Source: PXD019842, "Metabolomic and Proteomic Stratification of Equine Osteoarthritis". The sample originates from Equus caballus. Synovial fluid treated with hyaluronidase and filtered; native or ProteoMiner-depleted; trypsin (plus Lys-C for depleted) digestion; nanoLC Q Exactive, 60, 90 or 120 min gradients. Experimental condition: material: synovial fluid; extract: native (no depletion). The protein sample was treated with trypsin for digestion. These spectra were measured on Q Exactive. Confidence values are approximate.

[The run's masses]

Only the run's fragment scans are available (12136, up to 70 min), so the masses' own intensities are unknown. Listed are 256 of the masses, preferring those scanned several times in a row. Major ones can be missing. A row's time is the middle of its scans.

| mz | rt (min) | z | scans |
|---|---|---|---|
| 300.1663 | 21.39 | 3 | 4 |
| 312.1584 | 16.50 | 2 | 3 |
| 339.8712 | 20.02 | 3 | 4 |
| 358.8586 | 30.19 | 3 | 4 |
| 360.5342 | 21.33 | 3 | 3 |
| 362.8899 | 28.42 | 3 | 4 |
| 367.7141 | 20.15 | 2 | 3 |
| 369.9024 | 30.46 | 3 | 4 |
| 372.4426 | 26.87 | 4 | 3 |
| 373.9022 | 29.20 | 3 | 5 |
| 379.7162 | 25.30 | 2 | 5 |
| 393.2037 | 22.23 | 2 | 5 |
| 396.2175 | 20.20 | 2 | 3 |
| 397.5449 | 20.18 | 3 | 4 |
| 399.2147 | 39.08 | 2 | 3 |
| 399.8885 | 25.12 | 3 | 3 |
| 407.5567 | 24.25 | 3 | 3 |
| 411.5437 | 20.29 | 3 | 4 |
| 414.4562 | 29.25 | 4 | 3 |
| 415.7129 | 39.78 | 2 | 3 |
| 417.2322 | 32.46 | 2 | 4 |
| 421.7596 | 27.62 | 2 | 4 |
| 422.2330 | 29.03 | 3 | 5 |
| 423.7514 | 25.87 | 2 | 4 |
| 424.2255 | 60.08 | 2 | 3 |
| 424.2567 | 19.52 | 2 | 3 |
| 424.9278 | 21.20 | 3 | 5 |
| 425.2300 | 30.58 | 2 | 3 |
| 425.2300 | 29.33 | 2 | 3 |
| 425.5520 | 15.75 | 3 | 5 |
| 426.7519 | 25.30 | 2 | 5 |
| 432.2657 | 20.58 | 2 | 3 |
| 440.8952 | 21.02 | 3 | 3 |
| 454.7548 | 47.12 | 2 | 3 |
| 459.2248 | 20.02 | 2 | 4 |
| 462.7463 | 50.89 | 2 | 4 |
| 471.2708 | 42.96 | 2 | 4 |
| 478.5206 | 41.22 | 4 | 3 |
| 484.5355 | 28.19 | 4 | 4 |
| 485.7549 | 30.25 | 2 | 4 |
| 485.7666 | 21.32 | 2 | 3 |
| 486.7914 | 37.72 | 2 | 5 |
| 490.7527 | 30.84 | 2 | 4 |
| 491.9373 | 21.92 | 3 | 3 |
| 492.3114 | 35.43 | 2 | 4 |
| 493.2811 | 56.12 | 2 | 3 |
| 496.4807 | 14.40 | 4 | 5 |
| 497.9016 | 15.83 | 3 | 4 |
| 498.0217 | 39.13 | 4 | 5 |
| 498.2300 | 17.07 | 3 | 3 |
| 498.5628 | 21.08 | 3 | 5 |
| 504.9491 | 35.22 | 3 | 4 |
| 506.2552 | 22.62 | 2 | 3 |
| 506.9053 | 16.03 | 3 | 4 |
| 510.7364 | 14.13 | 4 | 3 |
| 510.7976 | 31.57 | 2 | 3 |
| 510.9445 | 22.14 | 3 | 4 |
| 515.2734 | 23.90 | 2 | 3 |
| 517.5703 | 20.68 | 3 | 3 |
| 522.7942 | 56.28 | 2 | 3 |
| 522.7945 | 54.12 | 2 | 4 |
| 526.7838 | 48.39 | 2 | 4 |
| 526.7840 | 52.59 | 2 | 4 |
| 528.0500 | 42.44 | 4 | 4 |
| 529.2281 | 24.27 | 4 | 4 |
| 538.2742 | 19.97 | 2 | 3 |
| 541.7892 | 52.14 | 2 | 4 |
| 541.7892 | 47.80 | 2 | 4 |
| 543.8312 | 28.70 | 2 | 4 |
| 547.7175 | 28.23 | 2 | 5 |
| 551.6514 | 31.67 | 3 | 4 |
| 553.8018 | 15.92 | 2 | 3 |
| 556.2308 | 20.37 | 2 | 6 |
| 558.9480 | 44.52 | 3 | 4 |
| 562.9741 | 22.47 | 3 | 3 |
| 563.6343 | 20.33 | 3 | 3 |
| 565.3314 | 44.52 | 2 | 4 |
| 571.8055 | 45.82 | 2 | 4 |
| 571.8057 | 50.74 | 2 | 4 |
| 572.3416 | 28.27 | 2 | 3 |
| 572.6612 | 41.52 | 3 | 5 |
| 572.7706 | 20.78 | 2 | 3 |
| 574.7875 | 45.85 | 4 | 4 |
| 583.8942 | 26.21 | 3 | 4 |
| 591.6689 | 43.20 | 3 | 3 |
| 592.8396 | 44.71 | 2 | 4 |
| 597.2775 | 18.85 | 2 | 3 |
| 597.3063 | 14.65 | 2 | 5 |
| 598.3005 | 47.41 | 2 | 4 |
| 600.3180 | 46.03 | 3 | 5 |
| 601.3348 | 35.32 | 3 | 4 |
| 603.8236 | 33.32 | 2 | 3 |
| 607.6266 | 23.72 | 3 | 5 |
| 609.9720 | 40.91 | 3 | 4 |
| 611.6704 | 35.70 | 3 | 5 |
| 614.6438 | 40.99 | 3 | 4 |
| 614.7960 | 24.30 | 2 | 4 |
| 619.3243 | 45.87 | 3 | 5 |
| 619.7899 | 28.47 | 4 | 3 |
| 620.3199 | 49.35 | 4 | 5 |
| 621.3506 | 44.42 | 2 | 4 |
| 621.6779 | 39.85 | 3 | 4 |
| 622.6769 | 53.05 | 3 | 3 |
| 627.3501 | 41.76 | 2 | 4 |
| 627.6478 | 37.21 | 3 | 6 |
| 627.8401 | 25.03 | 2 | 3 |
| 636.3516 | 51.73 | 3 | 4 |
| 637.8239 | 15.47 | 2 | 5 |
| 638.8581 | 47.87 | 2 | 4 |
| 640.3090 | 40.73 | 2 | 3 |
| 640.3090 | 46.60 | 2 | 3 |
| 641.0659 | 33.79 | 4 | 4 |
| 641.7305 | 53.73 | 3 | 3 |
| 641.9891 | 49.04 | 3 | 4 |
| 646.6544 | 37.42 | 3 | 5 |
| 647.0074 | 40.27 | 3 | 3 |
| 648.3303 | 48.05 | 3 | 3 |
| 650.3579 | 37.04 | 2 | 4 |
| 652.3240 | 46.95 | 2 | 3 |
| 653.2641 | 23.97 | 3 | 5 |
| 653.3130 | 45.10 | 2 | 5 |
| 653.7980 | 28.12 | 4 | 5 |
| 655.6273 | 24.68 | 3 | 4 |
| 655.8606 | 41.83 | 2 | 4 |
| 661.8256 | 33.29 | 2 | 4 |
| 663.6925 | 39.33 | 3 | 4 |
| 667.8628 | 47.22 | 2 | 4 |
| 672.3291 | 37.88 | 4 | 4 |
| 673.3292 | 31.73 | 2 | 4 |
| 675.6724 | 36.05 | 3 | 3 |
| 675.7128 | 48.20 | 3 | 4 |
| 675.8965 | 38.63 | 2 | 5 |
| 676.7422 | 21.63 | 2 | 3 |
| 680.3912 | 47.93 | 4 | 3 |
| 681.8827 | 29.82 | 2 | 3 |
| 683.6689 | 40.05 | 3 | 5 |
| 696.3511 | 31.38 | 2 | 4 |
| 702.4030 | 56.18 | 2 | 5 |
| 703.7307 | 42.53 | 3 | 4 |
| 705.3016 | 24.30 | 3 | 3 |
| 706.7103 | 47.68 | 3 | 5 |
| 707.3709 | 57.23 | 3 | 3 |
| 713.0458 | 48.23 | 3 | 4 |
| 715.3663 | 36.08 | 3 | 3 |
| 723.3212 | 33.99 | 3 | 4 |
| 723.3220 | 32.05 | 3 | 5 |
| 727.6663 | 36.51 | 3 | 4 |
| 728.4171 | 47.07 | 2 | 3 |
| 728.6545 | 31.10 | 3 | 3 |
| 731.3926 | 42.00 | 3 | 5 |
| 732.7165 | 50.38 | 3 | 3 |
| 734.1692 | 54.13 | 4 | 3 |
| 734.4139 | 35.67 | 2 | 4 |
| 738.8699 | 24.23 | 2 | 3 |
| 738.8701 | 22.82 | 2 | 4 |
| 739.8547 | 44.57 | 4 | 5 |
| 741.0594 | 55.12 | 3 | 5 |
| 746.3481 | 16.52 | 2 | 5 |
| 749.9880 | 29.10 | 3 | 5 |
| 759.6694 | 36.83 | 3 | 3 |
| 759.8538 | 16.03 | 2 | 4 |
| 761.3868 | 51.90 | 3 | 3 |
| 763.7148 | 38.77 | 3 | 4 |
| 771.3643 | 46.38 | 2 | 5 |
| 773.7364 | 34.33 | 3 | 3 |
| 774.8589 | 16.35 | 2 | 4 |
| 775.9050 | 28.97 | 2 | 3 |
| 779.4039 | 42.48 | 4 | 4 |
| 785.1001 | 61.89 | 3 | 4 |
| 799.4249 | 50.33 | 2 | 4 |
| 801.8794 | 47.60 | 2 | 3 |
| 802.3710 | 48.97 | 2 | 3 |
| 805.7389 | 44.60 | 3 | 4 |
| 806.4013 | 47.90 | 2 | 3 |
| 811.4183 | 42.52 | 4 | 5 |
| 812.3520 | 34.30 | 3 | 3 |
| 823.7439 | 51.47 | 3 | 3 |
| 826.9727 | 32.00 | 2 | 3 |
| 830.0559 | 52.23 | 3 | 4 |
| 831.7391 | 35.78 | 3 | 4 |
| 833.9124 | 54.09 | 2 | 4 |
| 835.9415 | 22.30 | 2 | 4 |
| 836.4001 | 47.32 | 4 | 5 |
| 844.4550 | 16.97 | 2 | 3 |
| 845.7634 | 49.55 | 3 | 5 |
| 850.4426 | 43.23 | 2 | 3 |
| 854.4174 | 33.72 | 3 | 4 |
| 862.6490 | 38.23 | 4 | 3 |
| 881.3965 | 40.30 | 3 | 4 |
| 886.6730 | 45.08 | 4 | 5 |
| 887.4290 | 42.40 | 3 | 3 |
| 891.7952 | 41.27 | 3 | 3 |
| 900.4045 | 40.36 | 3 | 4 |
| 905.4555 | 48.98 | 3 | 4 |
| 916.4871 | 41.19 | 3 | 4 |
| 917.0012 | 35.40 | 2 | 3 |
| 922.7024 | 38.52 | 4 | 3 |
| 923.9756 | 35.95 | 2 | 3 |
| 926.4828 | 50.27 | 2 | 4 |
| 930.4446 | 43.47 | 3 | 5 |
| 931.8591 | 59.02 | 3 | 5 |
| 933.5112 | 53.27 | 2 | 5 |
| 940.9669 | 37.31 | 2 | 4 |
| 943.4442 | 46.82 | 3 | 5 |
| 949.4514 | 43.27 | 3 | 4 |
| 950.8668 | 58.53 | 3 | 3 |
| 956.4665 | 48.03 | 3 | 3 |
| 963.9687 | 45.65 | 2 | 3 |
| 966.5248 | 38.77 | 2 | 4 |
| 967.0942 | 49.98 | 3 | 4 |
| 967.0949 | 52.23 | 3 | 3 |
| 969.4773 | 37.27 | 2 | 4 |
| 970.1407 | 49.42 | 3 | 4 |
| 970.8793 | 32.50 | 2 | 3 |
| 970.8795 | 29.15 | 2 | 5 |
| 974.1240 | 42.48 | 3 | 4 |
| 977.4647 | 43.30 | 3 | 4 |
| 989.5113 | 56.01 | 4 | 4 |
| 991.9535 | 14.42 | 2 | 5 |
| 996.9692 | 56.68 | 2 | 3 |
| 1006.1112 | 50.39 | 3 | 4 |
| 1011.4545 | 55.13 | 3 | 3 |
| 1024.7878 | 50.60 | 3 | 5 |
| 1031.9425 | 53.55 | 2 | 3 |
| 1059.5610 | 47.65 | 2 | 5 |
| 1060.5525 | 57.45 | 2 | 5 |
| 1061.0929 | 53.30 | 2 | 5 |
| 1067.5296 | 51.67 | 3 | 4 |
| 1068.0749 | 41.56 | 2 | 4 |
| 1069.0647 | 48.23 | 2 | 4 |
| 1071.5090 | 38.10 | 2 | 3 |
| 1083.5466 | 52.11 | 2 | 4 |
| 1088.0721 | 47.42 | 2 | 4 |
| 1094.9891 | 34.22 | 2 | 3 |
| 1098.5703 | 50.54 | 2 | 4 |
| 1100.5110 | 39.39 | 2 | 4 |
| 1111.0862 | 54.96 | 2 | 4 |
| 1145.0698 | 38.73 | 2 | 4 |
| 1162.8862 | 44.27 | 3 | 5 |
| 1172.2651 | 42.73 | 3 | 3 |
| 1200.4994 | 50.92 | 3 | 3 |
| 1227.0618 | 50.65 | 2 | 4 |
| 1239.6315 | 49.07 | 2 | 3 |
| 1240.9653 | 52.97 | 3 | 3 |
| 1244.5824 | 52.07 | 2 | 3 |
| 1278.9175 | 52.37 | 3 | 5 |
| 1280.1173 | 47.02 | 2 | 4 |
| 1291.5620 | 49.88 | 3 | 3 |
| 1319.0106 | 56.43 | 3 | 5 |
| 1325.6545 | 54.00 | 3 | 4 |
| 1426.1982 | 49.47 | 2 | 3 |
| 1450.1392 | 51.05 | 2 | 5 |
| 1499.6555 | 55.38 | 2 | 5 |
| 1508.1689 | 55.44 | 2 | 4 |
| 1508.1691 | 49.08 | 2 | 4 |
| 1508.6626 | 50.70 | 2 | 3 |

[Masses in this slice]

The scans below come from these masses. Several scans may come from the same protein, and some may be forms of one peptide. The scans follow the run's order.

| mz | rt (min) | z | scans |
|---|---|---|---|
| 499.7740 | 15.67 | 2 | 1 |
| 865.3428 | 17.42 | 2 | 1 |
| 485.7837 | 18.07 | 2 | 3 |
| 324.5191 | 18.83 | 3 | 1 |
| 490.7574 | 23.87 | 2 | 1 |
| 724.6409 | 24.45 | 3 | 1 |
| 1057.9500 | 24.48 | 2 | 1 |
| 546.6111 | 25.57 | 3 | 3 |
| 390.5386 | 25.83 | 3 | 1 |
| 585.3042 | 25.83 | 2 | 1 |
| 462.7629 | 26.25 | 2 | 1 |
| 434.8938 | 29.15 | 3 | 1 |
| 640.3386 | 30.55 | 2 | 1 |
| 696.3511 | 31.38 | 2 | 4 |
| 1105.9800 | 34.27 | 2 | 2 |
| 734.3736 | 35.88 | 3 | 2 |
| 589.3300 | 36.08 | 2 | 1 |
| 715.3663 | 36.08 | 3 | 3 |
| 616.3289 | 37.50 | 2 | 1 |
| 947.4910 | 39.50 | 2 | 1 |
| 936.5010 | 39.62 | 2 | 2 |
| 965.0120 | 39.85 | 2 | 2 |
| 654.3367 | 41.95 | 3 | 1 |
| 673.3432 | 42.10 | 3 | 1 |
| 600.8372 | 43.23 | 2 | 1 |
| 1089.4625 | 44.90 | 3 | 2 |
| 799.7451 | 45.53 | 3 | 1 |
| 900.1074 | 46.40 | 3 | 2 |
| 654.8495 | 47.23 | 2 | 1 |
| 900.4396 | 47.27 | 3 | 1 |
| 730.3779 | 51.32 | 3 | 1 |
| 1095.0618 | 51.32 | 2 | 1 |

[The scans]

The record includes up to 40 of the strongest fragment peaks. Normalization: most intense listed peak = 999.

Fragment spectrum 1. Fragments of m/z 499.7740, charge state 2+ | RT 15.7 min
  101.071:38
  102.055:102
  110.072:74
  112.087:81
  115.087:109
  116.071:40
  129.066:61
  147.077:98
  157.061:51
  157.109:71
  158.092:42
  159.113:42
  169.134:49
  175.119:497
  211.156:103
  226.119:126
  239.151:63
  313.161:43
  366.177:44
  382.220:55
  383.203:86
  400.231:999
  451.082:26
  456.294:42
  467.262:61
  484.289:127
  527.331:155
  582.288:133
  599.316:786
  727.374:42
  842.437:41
Fragment matches:
175.119  y1
400.231  y3
842.437  y7
484.289  b4
599.316  b5
157.109  y1-H2O
158.092  y1-NH3
382.220  y3-H2O
383.203  y3-NH3
239.151  b2-NH3
467.262  b4-NH3
582.288  b5-NH3
456.294  a4
226.119  internal-PQ
101.071  imm(Q)
102.055  imm(E)
112.087  imm(R-NH3)
Peptide: RVVEDPQR
Assignment confidence: near certain, 98%
Protein: Transferrin (TF, F6PKE1)

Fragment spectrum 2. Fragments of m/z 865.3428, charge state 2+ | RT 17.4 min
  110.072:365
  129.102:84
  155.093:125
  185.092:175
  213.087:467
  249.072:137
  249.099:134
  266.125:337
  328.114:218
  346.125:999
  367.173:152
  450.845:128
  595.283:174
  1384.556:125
Fragment matches:
249.072  y2
346.125  y3
266.125  b2
367.173  b3
595.283  b5
1384.556  b12
328.114  y3-H2O
249.099  b2-NH3
185.092  internal-PD-CO
213.087  internal-PD
110.072  imm(H)
Peptide: HQTVEQNTDGC(+57.02)NPDD
Assignment confidence: very likely, 90%
Protein: a variant or close relative of Serotransferrin (TF, P27425)

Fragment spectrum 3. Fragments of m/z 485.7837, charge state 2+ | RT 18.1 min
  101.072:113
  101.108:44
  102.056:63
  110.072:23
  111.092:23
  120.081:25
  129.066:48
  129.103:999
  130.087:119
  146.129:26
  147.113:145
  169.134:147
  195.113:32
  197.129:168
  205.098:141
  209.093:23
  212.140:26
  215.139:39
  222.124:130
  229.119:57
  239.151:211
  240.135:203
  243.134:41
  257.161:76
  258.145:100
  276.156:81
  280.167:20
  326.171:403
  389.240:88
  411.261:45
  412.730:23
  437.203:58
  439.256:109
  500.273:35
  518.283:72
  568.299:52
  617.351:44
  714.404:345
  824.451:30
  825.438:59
Fragment matches:
147.113  y1
276.156  y2
389.240  y3
518.283  y4
617.351  y5
714.404  y6
257.161  b2
824.451  b7
412.730  b7^2
129.103  y1-H2O
130.087  y1-NH3
258.145  y2-H2O
500.273  y4-H2O
825.438  y7-NH3
239.151  b2-H2O
240.135  b2-NH3
101.108  a1
326.171  internal-PVE
439.256  internal-PVEI
568.299  internal-PVEIE
101.072  imm(Q)
102.056  imm(E)
Peptide: KQPVEIEK
Assignment confidence: near certain, 99%
Protein: Haptoglobin (LOC100067869, F6XWM5)

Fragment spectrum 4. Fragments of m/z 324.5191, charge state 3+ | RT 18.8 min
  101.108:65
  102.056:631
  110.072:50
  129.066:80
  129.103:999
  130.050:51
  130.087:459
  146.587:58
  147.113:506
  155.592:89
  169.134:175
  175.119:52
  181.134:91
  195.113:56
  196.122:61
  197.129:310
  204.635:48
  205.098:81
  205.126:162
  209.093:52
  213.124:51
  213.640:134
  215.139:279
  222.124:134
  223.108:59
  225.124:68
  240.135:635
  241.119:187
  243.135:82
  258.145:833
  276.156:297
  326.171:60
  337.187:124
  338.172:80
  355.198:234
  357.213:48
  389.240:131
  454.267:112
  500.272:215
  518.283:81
Relative to scan 3, this peptide measures about 0.98 Da heavier. Recurring here: that scan's y1, y2, y3 and y4. Moved by the same mass: scan 3's b2 to 258.145.
Fragment matches:
147.113  y1
276.156  y2
389.240  y3
518.283  y4
258.145  b2
355.198  b3
454.267  b4
129.103  y1-H2O
130.087  y1-NH3
500.272  y4-H2O
240.135  b2-H2O
241.119  b2-NH3
337.187  b3-H2O
338.172  b3-NH3
101.108  a1
169.134  internal-PV-CO
197.129  internal-PV
215.139  internal-EI-CO
225.124  internal-EI-H2O
243.135  internal-EI
326.171  internal-Q(+0.98)PV
102.056  imm(E)
Peptide: KQ(+0.98)PVEIEK
Assignment confidence: near certain, 98%
Protein: Haptoglobin (LOC100067869, F6XWM5)

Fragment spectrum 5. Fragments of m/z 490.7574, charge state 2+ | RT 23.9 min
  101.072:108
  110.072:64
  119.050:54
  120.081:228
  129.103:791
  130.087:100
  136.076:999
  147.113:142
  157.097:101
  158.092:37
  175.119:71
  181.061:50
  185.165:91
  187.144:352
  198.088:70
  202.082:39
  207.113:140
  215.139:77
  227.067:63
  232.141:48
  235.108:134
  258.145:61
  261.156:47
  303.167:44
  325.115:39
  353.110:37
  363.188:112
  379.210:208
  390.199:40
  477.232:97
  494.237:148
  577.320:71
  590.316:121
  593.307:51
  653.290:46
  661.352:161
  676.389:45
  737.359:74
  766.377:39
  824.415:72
Fragment matches:
147.113  y1
363.188  y3
477.232  y4
590.316  y5
661.352  y6
824.415  y7
157.097  b2
130.087  y1-NH3
258.145  y2-H2O
129.103  a2
202.082  internal-NS
207.113  internal-YA-CO
235.108  internal-YA
136.076  imm(Y)
Peptide: GVYALNSEK
Assignment confidence: near certain, 99%
Protein: Haptoglobin (LOC100067869, F6XWM5)

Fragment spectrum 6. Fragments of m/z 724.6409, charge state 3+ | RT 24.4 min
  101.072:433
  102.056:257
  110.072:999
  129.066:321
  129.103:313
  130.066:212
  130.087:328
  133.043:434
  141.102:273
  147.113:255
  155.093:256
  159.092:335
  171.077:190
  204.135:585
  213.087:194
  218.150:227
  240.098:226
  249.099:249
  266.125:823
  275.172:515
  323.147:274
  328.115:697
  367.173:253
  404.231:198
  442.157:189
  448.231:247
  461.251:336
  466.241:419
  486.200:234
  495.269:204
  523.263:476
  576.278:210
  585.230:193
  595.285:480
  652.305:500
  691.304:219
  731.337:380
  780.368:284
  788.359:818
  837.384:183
Against scan 2, the neutral mass is about 442.23 Da heavier. Shared peaks include that scan's b2, b3 and b5. Moved by the same mass: that scan's y2 to 691.304 (y5 here), y3 to 788.359 (y6 here).
Fragment matches:
147.113  y1
218.150  y2
404.231  y3
576.278  y4
691.304  y5
788.359  y6
266.125  b2
367.173  b3
466.241  b4
595.285  b5
837.384  b7
129.103  y1-H2O
130.087  y1-NH3
249.099  b2-NH3
448.231  b4-H2O
213.087  internal-PD
101.072  imm(Q)
102.056  imm(E)
110.072  imm(H)
133.043  imm(C(cam))
159.092  imm(W)
Peptide: HQTVEQNTDGC(+57.02)NPDD(+57.02)WAK
Assignment confidence: likely, 65%
Competing matches: other, long shot, 35%
Protein: a variant or close relative of Serotransferrin (TF, P27425), if the peptide is right

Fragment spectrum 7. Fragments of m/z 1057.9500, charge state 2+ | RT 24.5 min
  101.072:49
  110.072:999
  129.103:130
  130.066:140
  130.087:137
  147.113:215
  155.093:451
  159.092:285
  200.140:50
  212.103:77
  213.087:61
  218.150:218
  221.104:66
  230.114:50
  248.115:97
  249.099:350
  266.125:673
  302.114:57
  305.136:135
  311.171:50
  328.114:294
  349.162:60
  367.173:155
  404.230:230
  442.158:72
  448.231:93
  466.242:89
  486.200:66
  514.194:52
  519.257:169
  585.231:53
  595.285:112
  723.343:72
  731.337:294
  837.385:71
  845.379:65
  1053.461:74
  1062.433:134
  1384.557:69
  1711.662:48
Against scan 2, the neutral mass is about 385.21 Da heavier. Shared peaks include scan 2's b2, b3, b5 and b12. Moved by the same mass: that scan's y3 to 731.337 (y6 here).
Fragment matches:
147.113  y1
218.150  y2
404.230  y3
519.257  y4
731.337  y6
845.379  y7
1062.433  y9
266.125  b2
367.173  b3
466.242  b4
595.285  b5
723.343  b6
837.385  b7
1053.461  b9
1384.557  b12
1711.662  b15
129.103  y1-H2O
130.087  y1-NH3
200.140  y2-H2O
248.115  b2-H2O
249.099  b2-NH3
349.162  b3-H2O
448.231  b4-H2O
212.103  internal-NP
213.087  internal-PD
230.114  internal-QT
302.114  internal-DW
328.114  internal-PDD
442.158  internal-NPDD
514.194  internal-PDDW
585.231  internal-PDDWA
101.072  imm(Q)
110.072  imm(H)
159.092  imm(W)
Peptide: HQTVEQNTDGC(+57.02)NPDDWAK
Assignment confidence: near certain, 99%
Protein: a variant or close relative of Serotransferrin (TF, P27425)

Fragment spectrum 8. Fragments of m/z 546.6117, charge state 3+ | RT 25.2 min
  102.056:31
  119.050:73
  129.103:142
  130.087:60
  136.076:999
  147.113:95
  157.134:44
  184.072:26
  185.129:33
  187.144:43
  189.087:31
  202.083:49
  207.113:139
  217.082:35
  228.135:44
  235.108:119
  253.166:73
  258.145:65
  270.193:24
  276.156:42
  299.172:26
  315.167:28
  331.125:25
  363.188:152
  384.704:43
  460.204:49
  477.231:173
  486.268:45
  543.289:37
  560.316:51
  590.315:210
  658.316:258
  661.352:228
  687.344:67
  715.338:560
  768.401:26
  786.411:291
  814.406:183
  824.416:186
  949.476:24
Against scan 5, the neutral mass is about 657.31 Da heavier. Recurring here: that scan's y1, y3, y4, y5, y6 and y7. Moved by the same mass: that scan's b2 to 814.406 (b8 here).
Fragment matches:
147.113  y1
276.156  y2
363.188  y3
477.231  y4
590.315  y5
661.352  y6
824.416  y7
270.193  b2
486.268  b4
543.289  b5
658.316  b6
715.338  b7
814.406  b8
129.103  y1-H2O
130.087  y1-NH3
258.145  y2-H2O
460.204  y4-NH3
253.166  b2-NH3
687.344  a7
786.411  a8
157.134  internal-AL-CO
184.072  internal-NS-H2O
185.129  internal-AL
189.087  internal-SE-CO
202.083  internal-NS
207.113  internal-YA-CO
217.082  internal-SE
228.135  internal-LN
235.108  internal-YA
299.172  internal-ALN
315.167  internal-LNS
331.125  internal-NSE
102.056  imm(E)
136.076  imm(Y)
Peptide: LRSEGDGVYALNSEK
Assignment confidence: near certain, 99%
Protein: Haptoglobin (LOC100067869, F6XWM5)

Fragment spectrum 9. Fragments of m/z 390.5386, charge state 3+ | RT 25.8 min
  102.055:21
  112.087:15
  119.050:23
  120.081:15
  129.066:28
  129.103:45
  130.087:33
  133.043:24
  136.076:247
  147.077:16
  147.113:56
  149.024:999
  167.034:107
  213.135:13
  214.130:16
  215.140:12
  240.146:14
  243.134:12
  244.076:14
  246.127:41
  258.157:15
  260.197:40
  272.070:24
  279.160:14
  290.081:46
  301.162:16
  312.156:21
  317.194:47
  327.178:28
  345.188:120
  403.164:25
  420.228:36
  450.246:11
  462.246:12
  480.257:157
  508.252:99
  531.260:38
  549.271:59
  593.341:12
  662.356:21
Fragment matches:
147.113  y1
260.197  y2
420.228  y3
549.271  y4
662.356  y5
258.157  b2
345.188  b3
508.252  b4
129.103  y1-H2O
130.087  y1-NH3
531.260  y4-H2O
240.146  b2-H2O
327.178  b3-H2O
317.194  a3
480.257  a4
403.164  internal-LEC(+57.02)
102.055  imm(E)
112.087  imm(R-NH3)
133.043  imm(C(cam))
136.076  imm(Y)
Peptide: RTSYLEC(+57.02)IK
Assignment confidence: near certain, 99%
Protein: Serotransferrin (TF, P27425)

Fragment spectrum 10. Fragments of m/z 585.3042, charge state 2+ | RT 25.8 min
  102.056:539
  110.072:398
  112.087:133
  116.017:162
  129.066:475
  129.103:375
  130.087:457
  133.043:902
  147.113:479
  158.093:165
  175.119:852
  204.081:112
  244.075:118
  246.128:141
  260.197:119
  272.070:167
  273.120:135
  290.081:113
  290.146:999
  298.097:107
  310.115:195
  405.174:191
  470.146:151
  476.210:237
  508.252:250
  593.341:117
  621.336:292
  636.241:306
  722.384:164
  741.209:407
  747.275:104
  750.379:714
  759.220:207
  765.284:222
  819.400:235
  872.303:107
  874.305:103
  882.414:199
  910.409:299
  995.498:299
Same neutral mass as scan 9, in a different charge state and at about the same time. Shared peaks include scan 9's b4, y1 and y2.
Fragment matches:
147.113  y1
260.197  y2
508.252  b4
621.336  b5
750.379  b6
910.409  b7
129.103  y1-H2O
130.087  y1-NH3
593.341  a5
722.384  a6
882.414  a7
102.056  imm(E)
112.087  imm(R-NH3)
133.043  imm(C(cam))
Peptide: RTSYLEC(+57.02)IK
Assignment confidence: near certain, 99%
Protein: Serotransferrin (TF, P27425)
Probable second peptide in the scan: EC(+57.02)C(+57.02)HGDLLEC(+57.02)ADDR [z=3] - y1 175.119, b2 290.081, y2 290.146, y3 405.174, y4 476.210, y5 636.241, b6 759.220, y6 765.284, b7 872.303

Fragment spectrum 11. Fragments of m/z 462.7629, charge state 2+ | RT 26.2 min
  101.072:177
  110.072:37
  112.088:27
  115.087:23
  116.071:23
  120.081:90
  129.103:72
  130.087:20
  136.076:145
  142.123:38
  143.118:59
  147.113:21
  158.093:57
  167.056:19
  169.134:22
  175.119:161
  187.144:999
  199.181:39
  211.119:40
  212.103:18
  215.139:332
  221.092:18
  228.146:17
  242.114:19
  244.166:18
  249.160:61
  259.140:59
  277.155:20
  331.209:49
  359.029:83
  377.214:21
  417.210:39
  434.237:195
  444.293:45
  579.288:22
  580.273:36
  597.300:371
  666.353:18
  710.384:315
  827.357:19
Fragment matches:
597.300  y6
710.384  y7
215.139  b2
579.288  y6-H2O
187.144  a2
110.072  imm(H)
Peptide: TLLEAGHIA
Assignment confidence: long shot, 35%
Competing matches: other, likely, 65%
Protein: Apolipoprotein B (APOB, A0A3Q2HRX3), if the peptide is right

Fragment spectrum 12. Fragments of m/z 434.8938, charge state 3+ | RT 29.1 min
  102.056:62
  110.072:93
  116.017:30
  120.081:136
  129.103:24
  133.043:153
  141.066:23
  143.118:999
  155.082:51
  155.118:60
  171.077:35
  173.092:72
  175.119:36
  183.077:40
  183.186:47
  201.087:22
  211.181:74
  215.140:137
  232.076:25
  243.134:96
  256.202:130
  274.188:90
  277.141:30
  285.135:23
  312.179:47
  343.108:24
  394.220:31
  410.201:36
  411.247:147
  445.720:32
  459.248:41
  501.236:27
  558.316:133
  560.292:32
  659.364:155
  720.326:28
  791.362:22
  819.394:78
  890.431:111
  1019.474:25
Fragment matches:
274.188  y2
411.247  y3
558.316  y4
659.364  y5
819.394  y6
410.201  y6^2
890.431  y7
445.720  y7^2
1019.474  y8
394.220  y3-NH3
501.236  y8-H2O^2
143.118  a1
256.202  a2
173.092  internal-EA-CO
183.077  internal-EA-H2O
201.087  internal-EA
215.140  internal-LE-CO
232.076  internal-AC(+57.02)
243.134  internal-LE
285.135  internal-FH
102.056  imm(E)
110.072  imm(H)
120.081  imm(F)
133.043  imm(C(cam))
Peptide: (+57.02)-LLEAC(+57.02)TFHRV
Assignment confidence: likely, 70%
Competing matches: other, long shot, 30%
Protein: Serotransferrin (TF, P27425), if the peptide is right

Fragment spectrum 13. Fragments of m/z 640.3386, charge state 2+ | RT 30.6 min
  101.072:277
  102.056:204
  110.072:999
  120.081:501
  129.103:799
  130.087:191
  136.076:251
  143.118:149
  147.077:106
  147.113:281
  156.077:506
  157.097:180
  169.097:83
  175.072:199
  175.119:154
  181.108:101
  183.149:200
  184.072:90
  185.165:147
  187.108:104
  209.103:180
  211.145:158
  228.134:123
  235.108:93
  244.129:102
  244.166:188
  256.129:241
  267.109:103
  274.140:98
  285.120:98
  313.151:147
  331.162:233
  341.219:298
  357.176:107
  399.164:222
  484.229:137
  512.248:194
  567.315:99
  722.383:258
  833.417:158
Fragment matches:
156.077  y1
285.120  y2
399.164  y3
512.248  y4
722.383  y6
175.072  b2
274.140  b3
331.162  b4
267.109  y2-H2O
833.417  y7-NH3
256.129  b3-H2O
313.151  b4-H2O
147.077  a2
129.103  internal-VG-CO
157.097  internal-VG
169.097  internal-SV-H2O
183.149  internal-PI-CO
187.108  internal-SV
211.145  internal-PI
228.134  internal-VQ
244.129  internal-SVG
341.219  internal-ILN
357.176  internal-LNE
567.315  internal-PILNE
101.072  imm(Q)
102.056  imm(E)
110.072  imm(H)
Peptide: SSVGVQPILNEH
Assignment confidence: near certain, 99%
Protein: Haptoglobin (LOC100067869, F6XWM5)

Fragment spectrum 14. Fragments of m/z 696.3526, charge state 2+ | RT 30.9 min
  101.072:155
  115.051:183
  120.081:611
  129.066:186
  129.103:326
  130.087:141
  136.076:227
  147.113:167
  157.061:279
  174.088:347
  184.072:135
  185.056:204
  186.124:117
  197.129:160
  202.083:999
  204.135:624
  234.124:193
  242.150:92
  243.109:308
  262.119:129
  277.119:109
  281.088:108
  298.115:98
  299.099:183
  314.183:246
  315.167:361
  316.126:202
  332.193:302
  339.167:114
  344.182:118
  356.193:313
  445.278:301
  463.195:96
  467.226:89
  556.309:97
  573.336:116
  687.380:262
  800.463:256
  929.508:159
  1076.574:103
Fragment matches:
147.113  y1
204.135  y2
332.193  y3
445.278  y4
573.336  y5
687.380  y6
800.463  y7
929.508  y8
1076.574  y9
202.083  b2
316.126  b3
463.195  b4
129.103  y1-H2O
130.087  y1-NH3
186.124  y2-H2O
314.183  y3-H2O
315.167  y3-NH3
556.309  y5-NH3
184.072  b2-H2O
185.056  b2-NH3
298.115  b3-H2O
299.099  b3-NH3
174.088  a2
234.124  internal-NF-CO
242.150  internal-QL
243.109  internal-NQ
262.119  internal-NF
277.119  internal-FQ(+0.98)
356.193  internal-LNQ
101.072  imm(Q)
120.081  imm(F)
Peptide: NSNFQ(+0.98)LNQLQGK
Assignment confidence: near certain, 99%
Protein: Serotransferrin (TF, P27425)

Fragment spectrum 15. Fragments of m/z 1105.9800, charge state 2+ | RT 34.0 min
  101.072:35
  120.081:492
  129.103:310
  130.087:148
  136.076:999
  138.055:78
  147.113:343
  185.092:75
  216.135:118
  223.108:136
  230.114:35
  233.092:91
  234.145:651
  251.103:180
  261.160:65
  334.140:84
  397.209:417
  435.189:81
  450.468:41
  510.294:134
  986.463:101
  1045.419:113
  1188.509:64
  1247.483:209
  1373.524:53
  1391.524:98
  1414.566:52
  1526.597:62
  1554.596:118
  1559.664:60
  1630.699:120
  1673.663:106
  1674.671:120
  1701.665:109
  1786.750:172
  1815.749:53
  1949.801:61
Fragment matches:
147.113  y1
234.145  y2
397.209  y3
510.294  y4
1188.509  y10
1559.664  y13
1630.699  y14
251.103  b2
1247.483  b11
1391.524  b13
1554.596  b14
1701.665  b15
129.103  y1-H2O
130.087  y1-NH3
216.135  y2-H2O
233.092  b2-H2O
334.140  b3-H2O
435.189  b4-H2O
1373.524  b13-H2O
223.108  a2
1526.597  a14
1673.663  a15
230.114  internal-TQ
261.160  internal-FL
101.072  imm(Q)
120.081  imm(F)
136.076  imm(Y)
1674.671  a15 iso1
Peptide: YSTTQAQQDSDGSYFLYSK with a sodium ion in place of a proton (+21.982 Da); the site is not settled
Assignment confidence: very likely, 90%
Protein: Immunoglobulin heavy constant mu (IGHM, A0A3Q2I9S7)

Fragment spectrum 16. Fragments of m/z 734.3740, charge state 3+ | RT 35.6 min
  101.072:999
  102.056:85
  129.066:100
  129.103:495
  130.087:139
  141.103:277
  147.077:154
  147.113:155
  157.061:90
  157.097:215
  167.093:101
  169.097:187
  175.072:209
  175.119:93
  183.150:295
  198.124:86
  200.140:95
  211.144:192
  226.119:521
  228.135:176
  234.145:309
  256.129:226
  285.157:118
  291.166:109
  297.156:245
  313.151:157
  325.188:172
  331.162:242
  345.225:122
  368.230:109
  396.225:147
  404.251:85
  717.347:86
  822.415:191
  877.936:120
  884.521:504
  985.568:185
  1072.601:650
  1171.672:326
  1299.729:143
Fragment matches:
147.113  y1
234.145  y2
404.251  y4
717.347  y12^2
822.415  y14^2
175.072  b2
331.162  b4
129.103  y1-H2O
130.087  y1-NH3
877.936  y15-NH3^2
157.061  b2-H2O
256.129  b3-H2O
313.151  b4-H2O
147.077  a2
285.157  internal-GVQ
325.188  internal-VQP
101.072  imm(Q)
102.056  imm(E)
Peptide: SSVGVQPILNEH(+57.02)TFC(+57.02)AGLSK
Assignment confidence: long shot, 30%
Competing matches: SSVGVQPILNE(+57.02)HTFC(+57.02)AGLSK, long shot, 5%; other, likely, 65%
Protein: Haptoglobin (LOC100067869, F6XWM5), if the peptide is right

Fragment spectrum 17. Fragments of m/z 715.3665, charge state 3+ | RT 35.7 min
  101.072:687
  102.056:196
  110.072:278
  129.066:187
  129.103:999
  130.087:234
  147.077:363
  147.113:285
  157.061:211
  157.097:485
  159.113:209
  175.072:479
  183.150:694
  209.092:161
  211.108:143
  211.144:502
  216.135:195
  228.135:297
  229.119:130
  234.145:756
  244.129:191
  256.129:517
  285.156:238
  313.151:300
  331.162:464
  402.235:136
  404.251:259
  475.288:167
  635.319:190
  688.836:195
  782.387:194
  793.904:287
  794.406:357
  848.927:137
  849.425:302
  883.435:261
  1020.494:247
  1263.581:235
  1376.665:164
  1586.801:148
Relative to scan 13, this peptide measures about 864.42 Da heavier. Shared peaks include that scan's b2 and b4. Moved by the same mass: scan 13's y1 to 1020.494 (y9 here), y3 to 1263.581 (y11 here), y4 to 1376.665 (y12 here), y6 to 1586.801 (y14 here).
Fragment matches:
147.113  y1
234.145  y2
404.251  y4
475.288  y5
635.319  y6
782.387  y7
883.435  y8
1020.494  y9
1263.581  y11
1376.665  y12
688.836  y12^2
1586.801  y14
793.904  y14^2
175.072  b2
331.162  b4
129.103  y1-H2O
130.087  y1-NH3
216.135  y2-H2O
848.927  y15-H2O^2
849.425  y15-NH3^2
157.061  b2-H2O
256.129  b3-H2O
313.151  b4-H2O
147.077  a2
129.066  internal-AG
157.097  internal-VG
183.150  internal-PI-CO
211.144  internal-PI
228.135  internal-VQ
244.129  internal-SVG
285.156  internal-GVQ
101.072  imm(Q)
102.056  imm(E)
110.072  imm(H)
794.406  y14^2 iso1
Peptide: SSVGVQPILNEHTFC(+57.02)AGLSK
Assignment confidence: near certain, 99%
Protein: Haptoglobin (LOC100067869, F6XWM5)

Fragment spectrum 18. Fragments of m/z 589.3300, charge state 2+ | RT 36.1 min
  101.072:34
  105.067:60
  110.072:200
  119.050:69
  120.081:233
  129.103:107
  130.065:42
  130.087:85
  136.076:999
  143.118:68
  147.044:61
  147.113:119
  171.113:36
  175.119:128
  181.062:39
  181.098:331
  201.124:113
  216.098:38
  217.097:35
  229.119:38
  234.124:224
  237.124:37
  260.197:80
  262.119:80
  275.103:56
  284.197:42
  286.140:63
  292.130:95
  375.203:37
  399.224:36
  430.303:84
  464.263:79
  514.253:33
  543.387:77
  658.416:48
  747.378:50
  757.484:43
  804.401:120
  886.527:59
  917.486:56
Fragment matches:
147.113  y1
260.197  y2
430.303  y4
543.387  y5
658.416  y6
757.484  y7
886.527  y8
292.130  b2
129.103  y1-H2O
130.087  y1-NH3
275.103  b2-NH3
143.118  internal-IG-CO
171.113  internal-IG
201.124  internal-EV-CO
229.119  internal-EV
284.197  internal-IGL
286.140  internal-DIG
399.224  internal-DIGL
101.072  imm(Q)
136.076  imm(Y)
Peptide: YQEVDIGLIK
Assignment confidence: near certain, 99%
Protein: Haptoglobin (LOC100067869, F6XWM5)

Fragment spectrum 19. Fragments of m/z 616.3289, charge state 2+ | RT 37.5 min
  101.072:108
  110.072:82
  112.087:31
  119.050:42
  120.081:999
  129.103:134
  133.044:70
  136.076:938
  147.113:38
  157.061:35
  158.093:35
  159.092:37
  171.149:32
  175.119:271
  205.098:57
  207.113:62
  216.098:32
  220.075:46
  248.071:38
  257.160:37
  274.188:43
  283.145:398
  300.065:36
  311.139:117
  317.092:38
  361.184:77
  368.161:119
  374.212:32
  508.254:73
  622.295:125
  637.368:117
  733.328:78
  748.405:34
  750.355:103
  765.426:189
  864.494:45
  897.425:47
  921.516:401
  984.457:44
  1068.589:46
Fragment matches:
175.119  y1
274.188  y2
637.368  y5
765.426  y6
864.494  y7
921.516  y8
1068.589  y9
311.139  b2
368.161  b3
158.093  y1-NH3
257.160  y2-NH3
748.405  y6-NH3
374.212  y6-H2O^2
283.145  a2
205.098  internal-FG
216.098  internal-QS
101.072  imm(Q)
112.087  imm(R-NH3)
120.081  imm(F)
136.076  imm(Y)
Peptide: YFGVQSYIVR
Assignment confidence: near certain, 99%
Protein: Lipocalin 2 (LCN2, A0A9L0SLH9)
Probable second peptide in the scan: C(+57.02)SSFQNFGER [z=2] - b2 248.071, y3 361.184, y4 508.254, y5 622.295, y6 750.355, y7 897.425, y8 984.457

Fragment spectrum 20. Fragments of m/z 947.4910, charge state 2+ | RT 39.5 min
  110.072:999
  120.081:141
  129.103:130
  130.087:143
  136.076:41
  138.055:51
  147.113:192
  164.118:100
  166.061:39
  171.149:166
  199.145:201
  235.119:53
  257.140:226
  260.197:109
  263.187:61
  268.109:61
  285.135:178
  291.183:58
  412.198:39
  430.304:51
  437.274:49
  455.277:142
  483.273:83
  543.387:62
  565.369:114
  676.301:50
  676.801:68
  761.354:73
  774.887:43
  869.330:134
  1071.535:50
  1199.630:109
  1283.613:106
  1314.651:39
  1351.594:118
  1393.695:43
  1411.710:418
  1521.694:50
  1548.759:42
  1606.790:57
Relative to scan 18, this peptide measures about 716.32 Da heavier. Recurring here: scan 18's y1, y2, y4 and y5.
Fragment matches:
147.113  y1
260.197  y2
430.304  y4
543.387  y5
1199.630  y10
1314.651  y11
1411.710  y12
1548.759  y13
774.887  y13^2
199.145  b2
483.273  b4
1351.594  b11
676.301  b11^2
1521.694  b13
761.354  b13^2
129.103  y1-H2O
130.087  y1-NH3
1393.695  y12-H2O
171.149  a2
455.277  a4
235.119  internal-HP
257.140  internal-FH-CO
285.135  internal-FH
110.072  imm(H)
120.081  imm(F)
136.076  imm(Y)
676.801  b11^2 iso1
Peptide: VVFHPDYQEVDIGLIK + a sodium ion in place of a proton (+21.982 Da) (site open)
Assignment confidence: very likely, 90%
Protein: Haptoglobin (LOC100067869, F6XWM5)

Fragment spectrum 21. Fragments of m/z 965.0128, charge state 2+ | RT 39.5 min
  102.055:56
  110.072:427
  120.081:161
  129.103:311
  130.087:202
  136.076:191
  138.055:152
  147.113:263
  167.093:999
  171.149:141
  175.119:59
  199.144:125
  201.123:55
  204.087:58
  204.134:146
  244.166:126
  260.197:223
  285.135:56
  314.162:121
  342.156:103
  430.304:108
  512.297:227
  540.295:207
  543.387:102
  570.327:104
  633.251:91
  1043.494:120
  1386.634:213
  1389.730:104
Fragment matches:
147.113  y1
260.197  y2
430.304  y4
543.387  y5
1389.730  y12
199.144  b2
540.295  b4
1043.494  b8
1386.634  b11
129.103  y1-H2O
130.087  y1-NH3
171.149  a2
512.297  a4
314.162  internal-FH(+57.02)-CO
342.156  internal-FH(+57.02)
633.251  internal-PDYQE
102.055  imm(E)
110.072  imm(H)
120.081  imm(F)
136.076  imm(Y)
Peptide: VVFH(+57.02)PDYQEVDIGLIK
Assignment confidence: long shot, 35%
Competing matches: other, likely, 65%
Protein: Haptoglobin (LOC100067869, F6XWM5), if the peptide is right

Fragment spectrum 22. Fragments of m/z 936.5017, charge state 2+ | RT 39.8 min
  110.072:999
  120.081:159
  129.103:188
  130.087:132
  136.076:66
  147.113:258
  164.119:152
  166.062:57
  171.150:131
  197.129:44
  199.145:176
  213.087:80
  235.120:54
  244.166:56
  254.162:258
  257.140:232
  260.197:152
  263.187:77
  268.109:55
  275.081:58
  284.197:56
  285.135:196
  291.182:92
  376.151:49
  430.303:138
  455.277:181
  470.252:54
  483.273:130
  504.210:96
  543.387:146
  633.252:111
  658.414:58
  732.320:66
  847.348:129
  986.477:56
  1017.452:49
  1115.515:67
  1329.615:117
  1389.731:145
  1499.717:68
Against scan 20, this peptide measures about 21.98 Da lighter. Recurring here: that scan's b2, b4, y1, y2, y4 and y5. Shifted by that mass: that scan's b11 to 1329.615, b13 to 1499.717, y12 to 1389.731.
Fragment matches:
147.113  y1
260.197  y2
430.303  y4
543.387  y5
658.414  y6
1389.731  y12
199.145  b2
483.273  b4
986.477  b8
1115.515  b9
1329.615  b11
1499.717  b13
129.103  y1-H2O
130.087  y1-NH3
171.150  a2
455.277  a4
213.087  internal-PD
235.120  internal-HP
257.140  internal-FH-CO
284.197  internal-IGL
285.135  internal-FH
376.151  internal-PDY
504.210  internal-PDYQ
633.252  internal-PDYQE
732.320  internal-PDYQEV
110.072  imm(H)
120.081  imm(F)
136.076  imm(Y)
Peptide: VVFHPDYQEVDIGLIK
Assignment confidence: near certain, 99%
Protein: Haptoglobin (LOC100067869, F6XWM5)

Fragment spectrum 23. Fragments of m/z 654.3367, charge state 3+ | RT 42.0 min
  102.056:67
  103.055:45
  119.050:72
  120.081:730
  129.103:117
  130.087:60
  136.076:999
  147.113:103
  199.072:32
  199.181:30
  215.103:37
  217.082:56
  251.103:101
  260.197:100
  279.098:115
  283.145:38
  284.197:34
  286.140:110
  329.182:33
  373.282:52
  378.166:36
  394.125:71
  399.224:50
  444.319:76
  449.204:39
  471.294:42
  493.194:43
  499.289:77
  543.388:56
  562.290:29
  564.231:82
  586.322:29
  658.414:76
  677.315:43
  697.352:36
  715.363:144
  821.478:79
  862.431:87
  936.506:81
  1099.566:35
Fragment matches:
147.113  y1
260.197  y2
373.282  y3
444.319  y4
543.388  y5
658.414  y6
821.478  y7
936.506  y8
1099.566  y9
329.182  b3
499.289  b5
586.322  b6
715.363  b7
862.431  b8
129.103  y1-H2O
130.087  y1-NH3
697.352  b7-H2O
471.294  a5
199.072  internal-SE-H2O
215.103  internal-DV
217.082  internal-SE
251.103  internal-YD-CO
279.098  internal-YD
284.197  internal-VAL
286.140  internal-DVA
378.166  internal-YDV
394.125  internal-DYD
399.224  internal-DVAL
449.204  internal-YDVA
493.194  internal-DYDV
102.056  imm(E)
120.081  imm(F)
136.076  imm(Y)
Peptide: KAEGISEFYDYDVALIK
Assignment confidence: near certain, 99%
Protein: Complement factor B (CFB, A0A3Q2IDD2)

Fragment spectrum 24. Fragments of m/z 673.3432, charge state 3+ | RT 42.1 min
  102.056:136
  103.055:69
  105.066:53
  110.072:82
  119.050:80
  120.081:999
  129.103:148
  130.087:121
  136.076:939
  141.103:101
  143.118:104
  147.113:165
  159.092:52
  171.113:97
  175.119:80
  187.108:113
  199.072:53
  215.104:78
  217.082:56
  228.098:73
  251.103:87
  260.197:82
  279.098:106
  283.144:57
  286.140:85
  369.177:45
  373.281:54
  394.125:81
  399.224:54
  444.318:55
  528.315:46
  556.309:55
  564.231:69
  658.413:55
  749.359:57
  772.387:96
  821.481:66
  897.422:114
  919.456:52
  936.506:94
Fragment matches:
147.113  y1
260.197  y2
373.281  y3
444.318  y4
658.413  y6
821.481  y7
936.506  y8
556.309  b5
772.387  b7
919.456  b8
129.103  y1-H2O
130.087  y1-NH3
369.177  b3-NH3
528.315  a5
143.118  internal-GI-CO
171.113  internal-GI
187.108  internal-DV-CO
199.072  internal-SE-H2O
215.104  internal-DV
217.082  internal-SE
251.103  internal-YD-CO
279.098  internal-YD
286.140  internal-DVA
394.125  internal-DYD
399.224  internal-DVAL
102.056  imm(E)
120.081  imm(F)
136.076  imm(Y)
Peptide: (+57.02)-KAEGISEFYDYDVALIK
Assignment confidence: long shot, 35%
Competing matches: KAE(+57.02)GISEFYDYDVALIK, long shot, 30%; K(+57.02)AEGISEFYDYDVALIK, long shot, 5%; other, long shot, 30%
Protein: Complement factor B (CFB, A0A3Q2IDD2), if the peptide is right

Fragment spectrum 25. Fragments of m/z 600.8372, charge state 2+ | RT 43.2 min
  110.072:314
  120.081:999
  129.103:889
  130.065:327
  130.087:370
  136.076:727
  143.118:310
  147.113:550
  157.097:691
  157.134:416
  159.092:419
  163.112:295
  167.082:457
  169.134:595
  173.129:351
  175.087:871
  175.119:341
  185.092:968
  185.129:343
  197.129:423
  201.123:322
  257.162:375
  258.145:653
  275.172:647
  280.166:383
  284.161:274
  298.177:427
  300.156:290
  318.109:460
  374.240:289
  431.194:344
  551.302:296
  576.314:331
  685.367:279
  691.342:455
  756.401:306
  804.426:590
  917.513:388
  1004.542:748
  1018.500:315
Fragment matches:
147.113  y1
275.172  y2
374.240  y3
576.314  y4
691.342  y5
804.426  y6
917.513  y7
1004.542  y8
551.302  y9^2
197.129  b2
284.161  b3
129.103  y1-H2O
130.087  y1-NH3
257.162  y2-H2O
258.145  y2-NH3
169.134  a2
280.166  internal-PSI-H2O
298.177  internal-PSI
431.194  internal-LDW(+15.99)
159.092  imm(W)
Peptide: VPSILDW(+15.99)VQK
Assignment confidence: very likely, 90%
Protein: Haptoglobin (LOC100067869, F6XWM5)

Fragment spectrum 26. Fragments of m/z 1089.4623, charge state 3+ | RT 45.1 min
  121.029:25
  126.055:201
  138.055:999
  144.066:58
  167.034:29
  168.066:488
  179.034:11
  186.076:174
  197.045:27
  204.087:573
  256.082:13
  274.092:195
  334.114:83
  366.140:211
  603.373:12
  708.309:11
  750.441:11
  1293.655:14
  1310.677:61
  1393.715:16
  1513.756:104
Fragment matches:
603.373  y5
750.441  y6
708.309  b6
138.055  ox HexNAc fragment
144.066  ox HexNAc fragment
168.066  ox HexNAc-2H2O
186.076  ox HexNAc-H2O
204.087  ox HexNAc
274.092  ox NeuAc-H2O
366.140  ox HexHexNAc
1310.677  Y0
1513.756  Y1
Peptide: NANFNFTELLK carrying about 1955 Da of N-glycan of unsettled composition, taking the precursor as the M+1 isotope peak
Assignment confidence: very likely, 90%
Protein: Haptoglobin (LOC100067869, F6XWM5)

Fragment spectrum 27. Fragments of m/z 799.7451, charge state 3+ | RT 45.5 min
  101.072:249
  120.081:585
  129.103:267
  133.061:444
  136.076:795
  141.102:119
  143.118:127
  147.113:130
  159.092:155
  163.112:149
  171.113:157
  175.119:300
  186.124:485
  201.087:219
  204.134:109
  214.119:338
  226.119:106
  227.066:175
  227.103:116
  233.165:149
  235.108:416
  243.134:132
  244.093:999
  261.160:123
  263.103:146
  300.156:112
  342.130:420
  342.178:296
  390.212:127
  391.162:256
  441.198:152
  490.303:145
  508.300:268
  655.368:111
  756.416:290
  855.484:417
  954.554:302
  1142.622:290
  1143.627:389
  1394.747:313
Fragment matches:
175.119  y1
508.300  y4
655.368  y5
756.416  y6
855.484  y7
954.554  y8
1394.747  y12
244.093  b2
391.162  b3
227.066  b2-NH3
300.156  internal-EVA
342.130  internal-PED
441.198  internal-PEDV
101.072  imm(Q)
120.081  imm(F)
Peptide: DQFLEVAEAPEDVVVTFPVHR
Assignment confidence: very likely, 90%
Protein: Alpha-1-B glycoprotein (A1BG, F6VJR6)

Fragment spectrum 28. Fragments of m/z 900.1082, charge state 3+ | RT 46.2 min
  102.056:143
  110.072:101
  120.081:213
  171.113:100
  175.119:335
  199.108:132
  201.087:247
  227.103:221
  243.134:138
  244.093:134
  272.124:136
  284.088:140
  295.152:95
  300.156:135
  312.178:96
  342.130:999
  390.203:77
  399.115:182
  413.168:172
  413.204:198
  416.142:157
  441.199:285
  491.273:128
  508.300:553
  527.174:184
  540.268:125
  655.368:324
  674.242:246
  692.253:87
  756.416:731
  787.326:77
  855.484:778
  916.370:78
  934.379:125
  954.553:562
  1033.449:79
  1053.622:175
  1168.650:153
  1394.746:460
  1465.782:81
Against scan 27, the neutral mass is about 301.09 Da heavier. Shared peaks include that scan's y1, y4, y5, y6, y7, y8 and y12. Shifted by that mass: that scan's b3 to 692.253 (b6 here).
Fragment matches:
175.119  y1
312.178  y2
508.300  y4
655.368  y5
756.416  y6
855.484  y7
954.553  y8
1053.622  y9
1168.650  y10
1394.746  y12
1465.782  y13
692.253  b6
934.379  b8
1033.449  b9
295.152  y2-NH3
491.273  y4-NH3
284.088  b3-H2O
399.115  b4-H2O
527.174  b5-H2O
674.242  b6-H2O
787.326  b7-H2O
916.370  b8-H2O
102.056  a1
171.113  internal-VA
199.108  internal-PE-CO
201.087  internal-AE
227.103  internal-PE
243.134  internal-LE
244.093  internal-DQ
272.124  internal-AEA
300.156  internal-EVA
342.130  internal-PED
390.203  internal-FLE
413.168  internal-APED
416.142  internal-GDDQ
441.199  internal-PEDV
540.268  internal-PEDVV
110.072  imm(H)
120.081  imm(F)
Peptide: EGDDQFLEVAEAPEDVVVTFPVHR
Assignment confidence: near certain, 99%
Protein: Alpha-1-B glycoprotein (A1BG, F6VJR6)

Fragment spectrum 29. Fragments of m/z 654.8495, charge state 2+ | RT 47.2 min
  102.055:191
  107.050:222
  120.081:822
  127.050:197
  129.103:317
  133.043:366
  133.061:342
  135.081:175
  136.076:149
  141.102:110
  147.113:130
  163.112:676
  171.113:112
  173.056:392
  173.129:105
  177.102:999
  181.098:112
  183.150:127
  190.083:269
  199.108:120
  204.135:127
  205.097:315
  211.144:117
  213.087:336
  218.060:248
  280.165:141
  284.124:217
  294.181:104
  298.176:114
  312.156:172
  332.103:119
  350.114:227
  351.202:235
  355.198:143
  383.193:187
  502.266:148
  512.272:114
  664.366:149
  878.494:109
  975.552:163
Fragment matches:
147.113  y1
204.135  y2
351.202  y3
664.366  y6
878.494  y8
975.552  y9
205.097  b2
129.103  y1-H2O
177.102  a2
512.272  internal-PTLEA
102.055  imm(E)
120.081  imm(F)
Peptide: GFEPTLEALFGK
Assignment confidence: near certain, 99%
Protein: Apolipoprotein B (APOB, A0A3Q2HRX3)

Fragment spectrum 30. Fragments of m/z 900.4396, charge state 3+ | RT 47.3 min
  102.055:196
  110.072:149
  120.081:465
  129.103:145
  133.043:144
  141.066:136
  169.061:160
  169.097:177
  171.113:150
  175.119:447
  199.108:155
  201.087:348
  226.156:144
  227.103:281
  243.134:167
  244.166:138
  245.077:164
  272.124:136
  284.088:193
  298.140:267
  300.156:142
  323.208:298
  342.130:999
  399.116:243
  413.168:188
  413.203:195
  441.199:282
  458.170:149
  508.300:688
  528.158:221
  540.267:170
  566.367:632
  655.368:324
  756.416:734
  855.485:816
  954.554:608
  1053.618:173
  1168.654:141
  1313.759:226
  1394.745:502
Fragment matches:
175.119  y1
508.300  y4
655.368  y5
756.416  y6
855.485  y7
954.554  y8
1053.618  y9
1168.654  y10
1394.745  y12
169.061  b2-H2O
284.088  b3-H2O
399.116  b4-H2O
528.158  b5-NH3
102.055  a1
169.097  internal-AP
171.113  internal-VA
199.108  internal-PE-CO
201.087  internal-AE
227.103  internal-PE
243.134  internal-LE
245.077  internal-ED
272.124  internal-AEA
298.140  internal-EAP
300.156  internal-EVA
342.130  internal-PED
413.168  internal-APED
441.199  internal-PEDV
540.267  internal-PEDVV
110.072  imm(H)
120.081  imm(F)
Peptide: EGDDQFLEVAEAPEDVVVTFPVHR as its M+1 isotope
Assignment confidence: likely, 75%
Competing matches: EGDDQ(+0.98)FLEVAEAPEDVVVTFPVHR, long shot, 10%
Protein: Alpha-1-B glycoprotein (A1BG, F6VJR6)

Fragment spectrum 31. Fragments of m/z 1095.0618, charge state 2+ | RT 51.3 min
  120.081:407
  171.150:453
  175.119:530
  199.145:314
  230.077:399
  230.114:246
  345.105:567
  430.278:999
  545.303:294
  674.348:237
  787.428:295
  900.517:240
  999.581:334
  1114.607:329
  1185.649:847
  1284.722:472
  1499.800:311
Fragment matches:
175.119  y1
430.278  y4
545.303  y5
674.348  y6
787.428  y7
900.517  y8
999.581  y9
1114.607  y10
1185.649  y11
1284.722  y12
1499.800  y14
199.145  b2
171.150  a2
230.077  internal-ND
345.105  internal-NDD
120.081  imm(F)
Peptide: VVNDDFSQVADVLLEDGVVR
Assignment confidence: near certain, 99%
Protein: Dihydropyrimidinase (DPYS, A0A9L0RAI7)

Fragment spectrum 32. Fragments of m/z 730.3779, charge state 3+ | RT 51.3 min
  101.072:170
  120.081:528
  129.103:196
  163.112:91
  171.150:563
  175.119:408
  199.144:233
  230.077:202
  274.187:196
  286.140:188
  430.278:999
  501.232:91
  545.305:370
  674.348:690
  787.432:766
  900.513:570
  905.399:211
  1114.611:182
The same neutral mass as scan 31, in a different charge state and at about the same time. The peaks in common include scan 31's b2, y1, y4, y5, y6, y7, y8 and y10.
Fragment matches:
175.119  y1
274.187  y2
430.278  y4
545.305  y5
674.348  y6
787.432  y7
900.513  y8
1114.611  y10
199.144  b2
905.399  b8
171.150  a2
230.077  internal-ND
286.140  internal-VAD
101.072  imm(Q)
120.081  imm(F)
Peptide: VVNDDFSQVADVLLEDGVVR
Assignment confidence: near certain, 99%
Protein: Dihydropyrimidinase (DPYS, A0A9L0RAI7)

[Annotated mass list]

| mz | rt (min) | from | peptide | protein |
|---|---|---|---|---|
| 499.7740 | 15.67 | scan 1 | RVVEDPQR | Transferrin (F6PKE1) |
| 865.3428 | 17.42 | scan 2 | HQTVEQNTDGC(+57.02)NPDD | a variant or close relative of TF |
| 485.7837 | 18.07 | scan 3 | KQPVEIEK | Haptoglobin (F6XWM5) |
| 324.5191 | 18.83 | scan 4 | KQ(+0.98)PVEIEK | Haptoglobin (F6XWM5) |
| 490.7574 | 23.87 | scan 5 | GVYALNSEK | Haptoglobin (F6XWM5) |
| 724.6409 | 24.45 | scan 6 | HQTVEQNTDGC(+57.02)NPDD(+57.02)WAK (uncertain) | a variant or close relative of TF, if the peptide is right |
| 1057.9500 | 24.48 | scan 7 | HQTVEQNTDGC(+57.02)NPDDWAK | a variant or close relative of TF |
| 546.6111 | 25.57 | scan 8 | LRSEGDGVYALNSEK | Haptoglobin (F6XWM5) |
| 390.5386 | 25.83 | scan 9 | RTSYLEC(+57.02)IK | TF |
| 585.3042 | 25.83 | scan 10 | RTSYLEC(+57.02)IK | TF |
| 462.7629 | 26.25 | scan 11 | TLLEAGHIA (only a guess) | APOB, if the peptide is right |
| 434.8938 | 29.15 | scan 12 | (+57.02)-LLEAC(+57.02)TFHRV (uncertain) | TF, if the peptide is right |
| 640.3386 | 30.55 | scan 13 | SSVGVQPILNEH | Haptoglobin (F6XWM5) |
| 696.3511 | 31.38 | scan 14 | NSNFQ(+0.98)LNQLQGK | TF |
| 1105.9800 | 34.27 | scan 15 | YSTTQAQQDSDGSYFLYSK with a sodium ion in place of a proton (+21.982 Da); the site is not settled | IGHM |
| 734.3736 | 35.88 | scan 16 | SSVGVQPILNEH(+57.02)TFC(+57.02)AGLSK (only a guess) | Haptoglobin (F6XWM5), if the peptide is right |
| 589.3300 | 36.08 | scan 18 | YQEVDIGLIK | Haptoglobin (F6XWM5) |
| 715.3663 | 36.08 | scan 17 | SSVGVQPILNEHTFC(+57.02)AGLSK | Haptoglobin (F6XWM5) |
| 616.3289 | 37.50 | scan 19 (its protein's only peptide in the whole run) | YFGVQSYIVR | LCN2 (rests on one peptide) |
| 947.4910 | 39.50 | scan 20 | VVFHPDYQEVDIGLIK + a sodium ion in place of a proton (+21.982 Da) (site open) | Haptoglobin (F6XWM5) |
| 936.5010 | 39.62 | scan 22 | VVFHPDYQEVDIGLIK | Haptoglobin (F6XWM5) |
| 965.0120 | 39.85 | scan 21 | VVFH(+57.02)PDYQEVDIGLIK (only a guess) | Haptoglobin (F6XWM5), if the peptide is right |
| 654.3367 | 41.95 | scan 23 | KAEGISEFYDYDVALIK | CFB |
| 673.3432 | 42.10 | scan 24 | (+57.02)-KAEGISEFYDYDVALIK (only a guess) | CFB, if the peptide is right |
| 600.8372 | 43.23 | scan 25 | VPSILDW(+15.99)VQK | Haptoglobin (F6XWM5) |
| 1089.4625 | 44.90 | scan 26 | NANFNFTELLK plus an N-glycan near 1955 Da; its composition is open, taking the precursor as the M+1 isotope peak | Haptoglobin (F6XWM5) |
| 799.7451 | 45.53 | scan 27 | DQFLEVAEAPEDVVVTFPVHR | A1BG |
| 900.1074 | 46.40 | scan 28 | EGDDQFLEVAEAPEDVVVTFPVHR | A1BG |
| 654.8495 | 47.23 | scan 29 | GFEPTLEALFGK | APOB |
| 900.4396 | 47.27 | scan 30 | EGDDQFLEVAEAPEDVVVTFPVHR as its M+1 isotope (uncertain) | A1BG |
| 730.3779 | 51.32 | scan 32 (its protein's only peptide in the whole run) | VVNDDFSQVADVLLEDGVVR | DPYS (rests on one peptide) |
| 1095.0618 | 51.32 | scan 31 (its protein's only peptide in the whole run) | VVNDDFSQVADVLLEDGVVR | DPYS (rests on one peptide) |

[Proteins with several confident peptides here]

- Scans 2, 7, 9, 10 and 14: 4 peptides of Serotransferrin (TF, P27425) or of its close relatives. Scans 6 and 12 may belong here too.
- Scans 3, 4, 5, 8, 13, 17, 18, 20, 22, 25 and 26: 9 peptides of Haptoglobin (LOC100067869, F6XWM5). These scans cover residues 77-91, 188-211, 247-257, 286-305 and 352-361 of its 366 residues. Scans 16 and 21 may belong here too.
- Scans 27, 28 and 30: 2 peptides of Alpha-1-B glycoprotein (A1BG, F6VJR6). These scans cover residues 156-179 of its 506 residues.